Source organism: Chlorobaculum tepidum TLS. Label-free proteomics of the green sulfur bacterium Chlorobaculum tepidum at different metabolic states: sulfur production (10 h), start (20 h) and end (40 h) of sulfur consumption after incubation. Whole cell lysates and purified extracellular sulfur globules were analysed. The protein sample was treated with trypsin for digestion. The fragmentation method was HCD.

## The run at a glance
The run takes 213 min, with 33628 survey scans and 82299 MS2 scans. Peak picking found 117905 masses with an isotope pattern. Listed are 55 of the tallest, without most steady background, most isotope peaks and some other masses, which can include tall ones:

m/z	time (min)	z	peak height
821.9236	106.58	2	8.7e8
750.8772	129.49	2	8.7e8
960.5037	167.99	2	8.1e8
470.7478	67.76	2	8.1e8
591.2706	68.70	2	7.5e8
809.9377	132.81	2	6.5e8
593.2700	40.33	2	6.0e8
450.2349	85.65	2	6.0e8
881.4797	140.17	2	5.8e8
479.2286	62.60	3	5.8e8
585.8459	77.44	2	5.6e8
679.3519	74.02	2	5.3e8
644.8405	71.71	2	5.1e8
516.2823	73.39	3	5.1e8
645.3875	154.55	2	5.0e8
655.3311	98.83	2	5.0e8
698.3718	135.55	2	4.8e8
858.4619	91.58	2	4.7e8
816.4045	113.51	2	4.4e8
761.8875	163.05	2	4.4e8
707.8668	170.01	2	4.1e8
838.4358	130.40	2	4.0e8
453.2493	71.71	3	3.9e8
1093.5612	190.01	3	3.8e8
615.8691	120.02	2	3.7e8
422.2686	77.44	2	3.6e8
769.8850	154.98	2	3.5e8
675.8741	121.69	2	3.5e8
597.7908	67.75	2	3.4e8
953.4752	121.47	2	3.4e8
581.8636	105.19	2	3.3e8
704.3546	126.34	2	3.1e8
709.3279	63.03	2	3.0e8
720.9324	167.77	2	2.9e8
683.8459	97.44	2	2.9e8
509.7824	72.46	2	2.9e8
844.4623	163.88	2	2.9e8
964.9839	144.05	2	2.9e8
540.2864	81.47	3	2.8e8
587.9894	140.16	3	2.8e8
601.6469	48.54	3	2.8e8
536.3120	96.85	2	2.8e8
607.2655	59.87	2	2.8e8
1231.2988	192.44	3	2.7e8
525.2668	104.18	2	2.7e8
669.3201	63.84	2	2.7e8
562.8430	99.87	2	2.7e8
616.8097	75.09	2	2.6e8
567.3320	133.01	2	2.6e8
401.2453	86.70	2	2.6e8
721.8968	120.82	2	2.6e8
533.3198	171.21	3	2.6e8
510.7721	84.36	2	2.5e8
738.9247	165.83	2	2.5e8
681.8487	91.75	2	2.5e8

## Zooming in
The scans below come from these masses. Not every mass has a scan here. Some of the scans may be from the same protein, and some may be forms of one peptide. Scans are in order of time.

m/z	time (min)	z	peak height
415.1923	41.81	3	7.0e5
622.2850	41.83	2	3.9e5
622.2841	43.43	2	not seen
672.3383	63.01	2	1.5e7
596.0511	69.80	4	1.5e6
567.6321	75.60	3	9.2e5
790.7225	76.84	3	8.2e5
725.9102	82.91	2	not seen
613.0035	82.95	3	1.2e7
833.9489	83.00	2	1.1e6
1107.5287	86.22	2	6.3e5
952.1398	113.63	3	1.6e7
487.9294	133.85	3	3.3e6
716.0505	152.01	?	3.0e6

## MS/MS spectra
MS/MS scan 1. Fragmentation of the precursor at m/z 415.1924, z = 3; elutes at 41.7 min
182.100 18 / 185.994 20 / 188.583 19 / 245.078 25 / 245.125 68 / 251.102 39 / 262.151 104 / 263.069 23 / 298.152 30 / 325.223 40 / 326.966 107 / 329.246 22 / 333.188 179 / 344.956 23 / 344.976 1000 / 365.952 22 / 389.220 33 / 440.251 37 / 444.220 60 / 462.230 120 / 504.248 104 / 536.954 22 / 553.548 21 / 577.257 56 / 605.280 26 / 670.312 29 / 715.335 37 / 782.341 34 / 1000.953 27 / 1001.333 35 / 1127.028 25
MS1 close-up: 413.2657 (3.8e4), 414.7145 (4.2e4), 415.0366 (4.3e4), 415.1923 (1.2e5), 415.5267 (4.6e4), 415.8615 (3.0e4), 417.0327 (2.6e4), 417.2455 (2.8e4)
Match: KLM[Oxidation]DYDEASR
Match probability: 99%
Annotation:
m/z 245.125: y2-NH3
m/z 262.151: y2
m/z 325.223: b3-CH4SO
m/z 333.188: y3
m/z 389.220: b3
m/z 440.251: b4-CH4SO
m/z 444.220: y4-H2O
m/z 462.230: y4
m/z 504.248: b4
m/z 577.257: y5
m/z 782.341: b6

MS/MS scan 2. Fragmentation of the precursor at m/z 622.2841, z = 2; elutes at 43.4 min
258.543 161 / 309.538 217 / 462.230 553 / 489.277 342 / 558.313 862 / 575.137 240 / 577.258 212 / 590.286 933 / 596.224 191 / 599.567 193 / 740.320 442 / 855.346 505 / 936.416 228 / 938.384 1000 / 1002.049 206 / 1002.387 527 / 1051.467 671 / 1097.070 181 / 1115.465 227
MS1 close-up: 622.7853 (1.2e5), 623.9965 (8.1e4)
Match: KLM[Oxidation]DYDEASR
Match probability: 99%
Annotation:
m/z 462.230: y4
m/z 577.258: y5
m/z 590.286: parent-CH4SO 2+
m/z 740.320: y6
m/z 855.346: y7
m/z 938.384: y8-CH4SO
m/z 1002.387: y8
m/z 1051.467: y9-CH4SO
m/z 1115.465: y9

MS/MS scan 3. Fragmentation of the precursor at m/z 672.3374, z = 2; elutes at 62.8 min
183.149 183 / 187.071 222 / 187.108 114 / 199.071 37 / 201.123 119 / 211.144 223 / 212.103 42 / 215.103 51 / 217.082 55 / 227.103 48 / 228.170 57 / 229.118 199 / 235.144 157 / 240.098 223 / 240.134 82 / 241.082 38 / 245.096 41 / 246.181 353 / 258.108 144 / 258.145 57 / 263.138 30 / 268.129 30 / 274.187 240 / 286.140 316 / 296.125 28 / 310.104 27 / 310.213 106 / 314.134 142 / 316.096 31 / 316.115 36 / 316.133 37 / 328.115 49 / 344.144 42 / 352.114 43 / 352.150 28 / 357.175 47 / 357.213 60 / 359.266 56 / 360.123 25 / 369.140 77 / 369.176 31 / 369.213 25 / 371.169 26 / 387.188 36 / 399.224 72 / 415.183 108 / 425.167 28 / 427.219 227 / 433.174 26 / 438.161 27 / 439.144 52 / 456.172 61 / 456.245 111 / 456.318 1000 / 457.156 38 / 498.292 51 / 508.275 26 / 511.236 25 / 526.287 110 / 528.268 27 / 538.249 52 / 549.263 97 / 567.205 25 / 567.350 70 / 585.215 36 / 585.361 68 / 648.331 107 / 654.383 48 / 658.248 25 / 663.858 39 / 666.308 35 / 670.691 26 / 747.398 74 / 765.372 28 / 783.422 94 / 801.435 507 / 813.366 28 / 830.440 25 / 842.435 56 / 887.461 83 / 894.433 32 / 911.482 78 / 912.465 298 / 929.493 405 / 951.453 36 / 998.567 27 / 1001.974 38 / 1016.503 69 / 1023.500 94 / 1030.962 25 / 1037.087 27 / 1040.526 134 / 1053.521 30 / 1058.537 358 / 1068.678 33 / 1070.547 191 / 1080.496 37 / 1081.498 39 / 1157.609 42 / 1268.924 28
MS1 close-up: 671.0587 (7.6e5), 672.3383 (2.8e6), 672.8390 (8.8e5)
Match: ADVEQESEPIVK
Match probability: 99%
Annotation:
m/z 183.149: internal PI-CO
m/z 187.071: b2
m/z 187.108: internal DV-CO
m/z 199.071: internal ES-H2O
m/z 201.123: internal VE-CO
m/z 211.144: internal PI
m/z 215.103: internal DV
m/z 217.082: internal ES
m/z 227.103: internal EP
m/z 228.170: y2-H2O
m/z 229.118: internal VE
m/z 240.098: internal EQ-H2O
m/z 246.181: y2
m/z 258.108: internal EQ
m/z 258.145: a3
m/z 268.129: b3-H2O
m/z 286.140: b3
m/z 296.125: internal SEP-H2O
m/z 310.213: internal PIV
m/z 314.134: internal SEP
m/z 344.144: internal DVE
m/z 357.175: internal VEQ
m/z 359.266: y3
m/z 387.188: a4
m/z 415.183: b4
m/z 427.219: internal SEPI
m/z 456.245: y8-H2O 2+
m/z 456.318: y4
m/z 567.350: y5-H2O
m/z 585.361: y5
m/z 654.383: y6-H2O
m/z 783.422: y7-H2O
m/z 801.435: y7
m/z 911.482: y8-H2O
m/z 912.465: y8-NH3
m/z 929.493: y8
m/z 1040.526: y9-H2O
m/z 1058.537: y9
m/z 1157.609: y10
Likely also present: VYEGM[Oxidation]VVGESTR, 2+, precursor 671.82. Ions: b2 263.138, y5 549.263, y6 648.331, y7 747.398, y8 894.433, y9 951.453, y10 1080.496

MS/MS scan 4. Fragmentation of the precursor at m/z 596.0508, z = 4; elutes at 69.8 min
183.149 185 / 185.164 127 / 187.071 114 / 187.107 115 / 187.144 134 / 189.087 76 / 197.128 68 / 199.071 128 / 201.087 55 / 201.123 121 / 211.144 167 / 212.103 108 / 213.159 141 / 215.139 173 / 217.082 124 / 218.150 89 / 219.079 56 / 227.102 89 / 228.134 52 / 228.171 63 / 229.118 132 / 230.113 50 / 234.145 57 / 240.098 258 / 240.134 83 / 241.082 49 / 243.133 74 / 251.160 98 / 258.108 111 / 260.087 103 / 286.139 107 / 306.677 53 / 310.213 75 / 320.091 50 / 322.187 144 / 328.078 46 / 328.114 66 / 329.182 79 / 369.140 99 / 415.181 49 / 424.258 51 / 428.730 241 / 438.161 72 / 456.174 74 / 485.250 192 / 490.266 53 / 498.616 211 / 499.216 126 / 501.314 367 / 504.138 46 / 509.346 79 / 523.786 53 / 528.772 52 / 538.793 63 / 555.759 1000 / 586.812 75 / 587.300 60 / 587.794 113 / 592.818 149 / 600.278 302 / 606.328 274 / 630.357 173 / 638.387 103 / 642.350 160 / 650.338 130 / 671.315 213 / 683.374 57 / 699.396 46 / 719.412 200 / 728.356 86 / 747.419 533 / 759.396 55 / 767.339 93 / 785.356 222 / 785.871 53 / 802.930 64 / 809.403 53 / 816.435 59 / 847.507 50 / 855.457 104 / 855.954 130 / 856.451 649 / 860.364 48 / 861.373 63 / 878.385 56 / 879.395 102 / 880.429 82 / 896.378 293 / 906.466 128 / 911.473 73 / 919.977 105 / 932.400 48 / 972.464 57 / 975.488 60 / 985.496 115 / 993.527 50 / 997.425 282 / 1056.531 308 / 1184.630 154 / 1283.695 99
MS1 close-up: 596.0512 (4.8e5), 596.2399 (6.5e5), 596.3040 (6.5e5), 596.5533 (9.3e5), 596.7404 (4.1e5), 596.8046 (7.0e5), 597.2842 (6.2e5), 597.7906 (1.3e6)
Compared with scan 3, the neutral mass is about 1037.51 Da heavier. Shared peaks include that scan's b2, b3 and b4. Moved by the same mass: that scan's y2 to 1283.695 (y11 here).
Match: ADVEQESEPIVKAEPEEPTRK
Match probability: 99%
Annotation:
m/z 187.071: b2
m/z 251.160: y4 2+
m/z 286.139: b3
m/z 306.677: y5-H2O 2+
m/z 310.213: internal PIV
m/z 329.182: internal KAE
m/z 415.181: b4
m/z 428.730: y7 2+
m/z 498.616: y13 3+
m/z 501.314: y4
m/z 509.346: internal PIVKA
m/z 528.772: y9 2+
m/z 592.818: y10 2+
m/z 630.357: y5
m/z 638.387: internal PIVKAE
m/z 642.350: y11 2+
m/z 747.419: y13 2+
m/z 759.396: y6
m/z 802.930: y14-H2O 2+
m/z 855.457: y15 2+
m/z 855.954: y15 2+ 13C
m/z 856.451: y7
m/z 911.473: y16-NH3 2+
m/z 919.977: y16 2+
m/z 975.488: y17-NH3 2+
m/z 985.496: y8
m/z 1056.531: y9
m/z 1184.630: y10
m/z 1283.695: y11
Likely also present: SGDM[Oxidation]NADYFR, 2+, precursor 596.24. Ions: b3 260.087, y2 322.187, y3 485.250, y4 600.278, y5 671.315, y6 785.356

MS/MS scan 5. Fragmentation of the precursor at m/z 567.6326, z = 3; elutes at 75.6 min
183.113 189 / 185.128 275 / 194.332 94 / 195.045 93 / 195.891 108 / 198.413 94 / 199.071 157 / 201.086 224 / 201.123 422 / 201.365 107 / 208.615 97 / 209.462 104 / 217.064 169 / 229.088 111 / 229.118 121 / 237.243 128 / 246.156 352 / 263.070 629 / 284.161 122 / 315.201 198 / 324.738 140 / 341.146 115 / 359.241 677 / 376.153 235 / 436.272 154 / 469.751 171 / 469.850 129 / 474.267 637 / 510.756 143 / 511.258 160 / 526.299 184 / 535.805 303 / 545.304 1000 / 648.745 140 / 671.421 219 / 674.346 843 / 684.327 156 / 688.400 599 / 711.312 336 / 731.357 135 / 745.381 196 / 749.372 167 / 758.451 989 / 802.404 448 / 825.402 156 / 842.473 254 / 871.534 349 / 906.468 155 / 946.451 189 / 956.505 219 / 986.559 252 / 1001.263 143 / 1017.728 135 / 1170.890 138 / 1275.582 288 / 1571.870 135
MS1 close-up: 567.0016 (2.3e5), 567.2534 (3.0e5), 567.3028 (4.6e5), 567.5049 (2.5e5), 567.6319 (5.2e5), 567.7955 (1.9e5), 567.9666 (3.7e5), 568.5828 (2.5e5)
Match: IAIKAEEGSGAEADIAR
Match probability: 99%
Annotation:
m/z 185.128: b2
m/z 246.156: y2
m/z 359.241: y3
m/z 469.751: b10-H2O 2+
m/z 474.267: y4
m/z 545.304: y5
m/z 674.346: y6
m/z 745.381: y7
m/z 802.404: y8
m/z 946.451: y10
m/z 956.505: b10
m/z 1275.582: y13
Likely also present: M[Oxidation]DLSSLRPAK, 2+, precursor 567.30. Ions: b2 263.070, y3 315.201, b3 376.153, y6 671.421, y7 758.451, y8 871.534, y9 986.559

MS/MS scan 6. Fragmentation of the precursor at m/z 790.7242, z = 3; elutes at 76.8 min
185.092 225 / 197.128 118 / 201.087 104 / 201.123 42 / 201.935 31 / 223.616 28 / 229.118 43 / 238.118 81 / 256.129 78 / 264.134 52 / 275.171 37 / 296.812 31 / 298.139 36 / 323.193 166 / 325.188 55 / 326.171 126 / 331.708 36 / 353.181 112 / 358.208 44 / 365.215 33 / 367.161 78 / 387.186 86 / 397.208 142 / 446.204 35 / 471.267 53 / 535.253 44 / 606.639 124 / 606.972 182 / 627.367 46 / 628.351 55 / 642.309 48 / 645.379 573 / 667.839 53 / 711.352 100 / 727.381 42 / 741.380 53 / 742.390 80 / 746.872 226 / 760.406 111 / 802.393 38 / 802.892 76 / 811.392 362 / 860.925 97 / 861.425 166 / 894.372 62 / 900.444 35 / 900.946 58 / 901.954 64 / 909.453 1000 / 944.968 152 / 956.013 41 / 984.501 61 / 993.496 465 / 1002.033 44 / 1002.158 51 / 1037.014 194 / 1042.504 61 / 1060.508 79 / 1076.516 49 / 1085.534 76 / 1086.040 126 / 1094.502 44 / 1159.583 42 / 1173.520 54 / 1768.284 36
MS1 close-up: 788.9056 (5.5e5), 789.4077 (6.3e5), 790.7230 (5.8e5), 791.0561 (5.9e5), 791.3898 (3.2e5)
Match: EAPSPAPVEASSAVSTEN[Deamidated]GSGIRR
Match probability: 99%
Annotation:
m/z 185.092: internal PS
m/z 197.128: internal PV
m/z 201.087: b2
m/z 201.123: internal VE-CO
m/z 229.118: internal VE
m/z 238.118: internal APS-H2O
m/z 256.129: internal APS
m/z 298.139: b3
m/z 323.193: y6 2+
m/z 326.171: internal PVE
m/z 353.181: internal APSP
m/z 365.215: internal PAPV
m/z 367.161: b4-H2O
m/z 387.186: internal VEAS
m/z 397.208: internal APVE
m/z 535.253: b6-H2O
m/z 627.367: y6-H2O
m/z 628.351: y6-NH3
m/z 645.379: y6
m/z 667.839: y13 2+
m/z 711.352: y14 2+
m/z 742.390: y7-H2O
m/z 746.872: y15 2+
m/z 760.406: y7
m/z 802.393: y16-H2O 2+
m/z 811.392: y16 2+
m/z 860.925: y17 2+
m/z 861.425: y17 2+ 13C
m/z 900.444: y18-H2O 2+
m/z 900.946: y18-NH3 2+
m/z 909.453: y18 2+
m/z 944.968: y19 2+
m/z 984.501: y20-H2O 2+
m/z 993.496: y20 2+
m/z 1037.014: y21 2+
m/z 1060.508: y10-NH3
m/z 1085.534: y22 2+
m/z 1086.040: y22 2+ 13C

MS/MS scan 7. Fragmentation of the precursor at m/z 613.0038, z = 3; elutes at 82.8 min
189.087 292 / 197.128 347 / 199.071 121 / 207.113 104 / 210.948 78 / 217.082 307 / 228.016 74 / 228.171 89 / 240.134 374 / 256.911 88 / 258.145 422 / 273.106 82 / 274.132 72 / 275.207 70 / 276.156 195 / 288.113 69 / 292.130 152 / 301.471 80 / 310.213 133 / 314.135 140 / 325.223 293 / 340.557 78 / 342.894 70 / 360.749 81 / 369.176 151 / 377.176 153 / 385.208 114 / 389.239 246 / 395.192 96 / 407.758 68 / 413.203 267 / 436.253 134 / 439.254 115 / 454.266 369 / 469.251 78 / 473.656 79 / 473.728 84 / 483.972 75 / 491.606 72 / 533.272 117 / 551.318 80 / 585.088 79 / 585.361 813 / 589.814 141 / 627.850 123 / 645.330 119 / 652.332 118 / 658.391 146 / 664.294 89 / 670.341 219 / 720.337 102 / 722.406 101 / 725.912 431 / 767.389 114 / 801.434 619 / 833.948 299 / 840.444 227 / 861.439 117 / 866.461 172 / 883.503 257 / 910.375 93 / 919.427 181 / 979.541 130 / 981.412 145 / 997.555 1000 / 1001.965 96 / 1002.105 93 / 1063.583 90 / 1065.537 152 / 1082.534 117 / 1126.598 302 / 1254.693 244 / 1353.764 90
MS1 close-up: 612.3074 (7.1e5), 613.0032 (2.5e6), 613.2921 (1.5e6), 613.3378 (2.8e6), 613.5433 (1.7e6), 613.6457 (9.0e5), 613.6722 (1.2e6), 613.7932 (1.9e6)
Match: AVSEPVKEPVSEPVIEK
Match probability: 99%
Annotation:
m/z 189.087: internal SE-CO
m/z 197.128: internal PV
m/z 199.071: internal SE-H2O
m/z 217.082: internal SE
m/z 228.171: internal VK
m/z 240.134: b3-H2O
m/z 258.145: b3
m/z 276.156: y2
m/z 310.213: internal PVI
m/z 314.135: internal SEP
m/z 325.223: internal PVK
m/z 369.176: b4-H2O
m/z 389.239: y3
m/z 413.203: internal VSEP
m/z 439.254: internal EPVI
m/z 454.266: internal EPVK
m/z 469.251: b9 2+
m/z 551.318: internal PVKEP
m/z 585.361: y5
m/z 627.850: y11 2+
m/z 725.912: y13 2+
m/z 801.434: y7
m/z 833.948: y15 2+
m/z 840.444: b8
m/z 979.541: y9-H2O
m/z 997.555: y9
m/z 1126.598: y10
m/z 1254.693: y11
m/z 1353.764: y12

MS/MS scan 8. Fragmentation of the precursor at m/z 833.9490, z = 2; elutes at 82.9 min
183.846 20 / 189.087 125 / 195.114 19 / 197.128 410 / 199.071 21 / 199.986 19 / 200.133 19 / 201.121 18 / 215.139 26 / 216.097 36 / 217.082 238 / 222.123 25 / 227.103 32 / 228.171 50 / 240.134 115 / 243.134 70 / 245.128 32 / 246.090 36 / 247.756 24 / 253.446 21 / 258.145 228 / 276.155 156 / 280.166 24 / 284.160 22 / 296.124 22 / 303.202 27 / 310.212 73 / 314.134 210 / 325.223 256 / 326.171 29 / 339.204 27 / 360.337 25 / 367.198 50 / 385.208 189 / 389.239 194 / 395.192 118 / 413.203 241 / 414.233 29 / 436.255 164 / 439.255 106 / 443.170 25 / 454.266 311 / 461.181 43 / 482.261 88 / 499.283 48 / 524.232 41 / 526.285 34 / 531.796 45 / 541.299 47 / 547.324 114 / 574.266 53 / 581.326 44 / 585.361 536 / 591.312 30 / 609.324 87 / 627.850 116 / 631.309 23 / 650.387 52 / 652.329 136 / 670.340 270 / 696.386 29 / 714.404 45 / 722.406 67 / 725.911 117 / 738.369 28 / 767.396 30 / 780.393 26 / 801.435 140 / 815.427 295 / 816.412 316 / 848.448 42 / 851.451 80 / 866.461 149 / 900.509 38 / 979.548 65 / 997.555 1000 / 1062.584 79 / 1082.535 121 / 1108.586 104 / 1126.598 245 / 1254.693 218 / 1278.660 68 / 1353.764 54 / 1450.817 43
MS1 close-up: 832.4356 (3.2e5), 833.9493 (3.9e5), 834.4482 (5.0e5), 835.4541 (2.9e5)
Against scan 7, this peptide measures about 170.11 Da lighter. Recurring here: that scan's y5, y7, y9, y10, y11, y11 2+, y12 and y13 2+. Shifted by that mass: that scan's b8 to 670.340 (b6 here).
Match: SEPVKEPVSEPVIEK
Match probability: 99%
Annotation:
m/z 189.087: a2
m/z 197.128: internal PV
m/z 199.071: b2-H2O
m/z 215.139: internal IE-CO
m/z 217.082: b2
m/z 227.103: internal EP
m/z 228.171: internal VK
m/z 243.134: internal IE
m/z 258.145: y2-H2O
m/z 276.155: y2
m/z 284.160: internal PVS
m/z 296.124: b3-H2O
m/z 310.212: internal PVI
m/z 314.134: b3
m/z 325.223: internal PVK
m/z 326.171: internal EPV
m/z 385.208: a4
m/z 389.239: y3
m/z 395.192: b4-H2O
m/z 413.203: b4
m/z 439.255: internal EPVI
m/z 454.266: internal EPVK
m/z 499.283: y9 2+
m/z 541.299: b5
m/z 585.361: y5
m/z 609.324: internal PVSEPV
m/z 627.850: y11 2+
m/z 650.387: internal PVKEPV
m/z 652.329: b6-H2O
m/z 670.340: b6
m/z 714.404: y6
m/z 725.911: y13 2+
m/z 767.396: b7
m/z 801.435: y7
m/z 848.448: b8-H2O
m/z 866.461: b8
m/z 900.509: y8
m/z 979.548: y9-H2O
m/z 997.555: y9
m/z 1082.535: b10
m/z 1108.586: y10-H2O
m/z 1126.598: y10
m/z 1254.693: y11
m/z 1278.660: b12
m/z 1353.764: y12
m/z 1450.817: y13

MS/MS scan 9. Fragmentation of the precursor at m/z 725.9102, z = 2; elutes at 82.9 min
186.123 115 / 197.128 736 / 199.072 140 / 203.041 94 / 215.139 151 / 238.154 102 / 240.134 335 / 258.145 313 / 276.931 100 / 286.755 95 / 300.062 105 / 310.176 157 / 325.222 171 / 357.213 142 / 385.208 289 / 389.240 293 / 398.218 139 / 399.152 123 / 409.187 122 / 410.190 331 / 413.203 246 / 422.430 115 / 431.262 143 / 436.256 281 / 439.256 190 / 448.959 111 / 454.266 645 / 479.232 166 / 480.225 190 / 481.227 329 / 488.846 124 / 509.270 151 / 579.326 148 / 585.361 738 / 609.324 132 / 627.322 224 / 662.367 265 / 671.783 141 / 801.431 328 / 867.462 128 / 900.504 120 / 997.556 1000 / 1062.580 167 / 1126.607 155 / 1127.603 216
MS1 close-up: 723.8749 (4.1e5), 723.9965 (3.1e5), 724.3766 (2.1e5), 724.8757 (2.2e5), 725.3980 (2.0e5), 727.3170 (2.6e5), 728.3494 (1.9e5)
Relative to scan 8, the neutral mass is about 216.08 Da lighter. The peaks in common include scan 8's y3, y5, y7, y8, y9 and y10. Moved by the same mass: scan 8's b4 to 197.128 (b2 here), b5 to 325.222 (b3 here), b6 to 454.266 (b4 here), b12 to 1062.580 (b10 here).
Match: PVKEPVSEPVIEK
Match probability: 99%
Annotation:
m/z 197.128: b2
m/z 258.145: y2-H2O
m/z 325.222: b3
m/z 357.213: internal VKE
m/z 389.240: y3
m/z 413.203: internal EPVS
m/z 436.256: b4-H2O
m/z 439.256: internal EPVI
m/z 454.266: b4
m/z 579.326: b11-H2O 2+
m/z 585.361: y5
m/z 609.324: internal PVSEPV
m/z 801.431: y7
m/z 900.504: y8
m/z 997.556: y9
m/z 1062.580: b10
m/z 1126.607: y10
m/z 1127.603: y10 13C

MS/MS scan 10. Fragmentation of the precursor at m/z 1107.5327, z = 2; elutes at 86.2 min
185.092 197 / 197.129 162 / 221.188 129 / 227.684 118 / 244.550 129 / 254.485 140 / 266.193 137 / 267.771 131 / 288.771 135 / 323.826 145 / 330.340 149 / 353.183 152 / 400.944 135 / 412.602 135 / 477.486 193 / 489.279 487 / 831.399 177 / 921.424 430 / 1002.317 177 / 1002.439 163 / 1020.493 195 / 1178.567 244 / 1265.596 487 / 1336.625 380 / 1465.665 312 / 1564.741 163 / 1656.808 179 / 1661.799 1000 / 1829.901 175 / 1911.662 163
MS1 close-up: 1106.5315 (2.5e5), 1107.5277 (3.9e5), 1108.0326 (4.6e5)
Match: EAPSPAPVEASSAVSTEN[Deamidated]GSGIR
Match probability: 90%
Annotation:
m/z 185.092: internal PS
m/z 197.129: internal PV
m/z 353.183: internal APSP
m/z 489.279: y5
m/z 831.399: y17 2+
m/z 921.424: y9
m/z 1020.493: y10
m/z 1178.567: y12
m/z 1265.596: y13
m/z 1336.625: y14
m/z 1465.665: y15
m/z 1564.741: y16
m/z 1661.799: y17
m/z 1829.901: y19

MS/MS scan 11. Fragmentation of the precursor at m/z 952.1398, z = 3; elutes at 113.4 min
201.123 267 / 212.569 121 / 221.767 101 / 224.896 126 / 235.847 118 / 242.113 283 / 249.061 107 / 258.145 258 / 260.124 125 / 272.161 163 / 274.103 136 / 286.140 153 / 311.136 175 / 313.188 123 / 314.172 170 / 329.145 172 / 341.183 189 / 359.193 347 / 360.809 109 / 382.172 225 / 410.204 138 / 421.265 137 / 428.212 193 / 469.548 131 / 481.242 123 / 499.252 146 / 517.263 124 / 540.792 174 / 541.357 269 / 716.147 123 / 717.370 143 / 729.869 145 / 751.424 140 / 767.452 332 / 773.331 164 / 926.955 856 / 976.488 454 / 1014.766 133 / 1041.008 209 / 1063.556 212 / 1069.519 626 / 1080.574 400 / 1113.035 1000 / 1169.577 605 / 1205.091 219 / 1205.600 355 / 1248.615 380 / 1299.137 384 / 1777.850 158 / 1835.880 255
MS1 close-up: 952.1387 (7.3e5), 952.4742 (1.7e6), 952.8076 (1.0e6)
Match: SAVTSALSGEVPGSVSSEEPSEPEPLRR
Match probability: 90%
Annotation:
m/z 201.123: internal VT
m/z 242.113: internal PGS
m/z 258.145: b3
m/z 260.124: internal TSA
m/z 272.161: internal AVT
m/z 274.103: internal SGE
m/z 286.140: internal GEV
m/z 341.183: b4-H2O
m/z 359.193: b4
m/z 428.212: b5-H2O
m/z 499.252: b6-H2O
m/z 517.263: b6
m/z 540.792: y9 2+
m/z 541.357: y4
m/z 717.370: b8
m/z 767.452: y6
m/z 926.955: y17 2+
m/z 976.488: y18 2+
m/z 1041.008: y19 2+
m/z 1063.556: y9-NH3
m/z 1069.519: y20 2+
m/z 1080.574: y9
m/z 1113.035: y21 2+
m/z 1169.577: y22 2+
m/z 1205.091: y23 2+
m/z 1205.600: y23 2+ 13C
m/z 1248.615: y24 2+
m/z 1299.137: y25 2+
m/z 1835.880: y17-NH3

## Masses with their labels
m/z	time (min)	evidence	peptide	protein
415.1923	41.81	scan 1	KLM[Oxidation]DYDEASR	Uncharacterized protein (Q8KB51)
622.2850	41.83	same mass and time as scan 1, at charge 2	KLM[Oxidation]DYDEASR	Uncharacterized protein (Q8KB51)
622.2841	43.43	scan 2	KLM[Oxidation]DYDEASR	Uncharacterized protein (Q8KB51)
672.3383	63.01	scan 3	ADVEQESEPIVK	Uncharacterized protein (Q8KB51)
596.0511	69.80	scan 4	ADVEQESEPIVKAEPEEPTRK	Uncharacterized protein (Q8KB51)
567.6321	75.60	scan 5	IAIKAEEGSGAEADIAR	Uncharacterized protein (Q8KB51)
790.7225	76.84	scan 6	EAPSPAPVEASSAVSTEN[Deamidated]GSGIRR	Uncharacterized protein (Q8KB51)
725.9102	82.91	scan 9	PVKEPVSEPVIEK	Uncharacterized protein (Q8KB51)
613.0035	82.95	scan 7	AVSEPVKEPVSEPVIEK	Uncharacterized protein (Q8KB51)
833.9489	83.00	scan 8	SEPVKEPVSEPVIEK	Uncharacterized protein (Q8KB51)
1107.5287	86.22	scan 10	EAPSPAPVEASSAVSTEN[Deamidated]GSGIR	Uncharacterized protein (Q8KB51)
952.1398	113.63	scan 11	SAVTSALSGEVPGSVSSEEPSEPEPLRR	Uncharacterized protein (Q8KB51)
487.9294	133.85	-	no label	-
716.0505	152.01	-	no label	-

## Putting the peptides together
- Scans 1, 2, 3, 4, 5, 6, 7, 8, 9, 10 and 11: 10 peptides of Uncharacterized protein (CT1940, Q8KB51). These scans cover residues 450-473, 476-530, 537-557 and 644-660 of its 680 residues.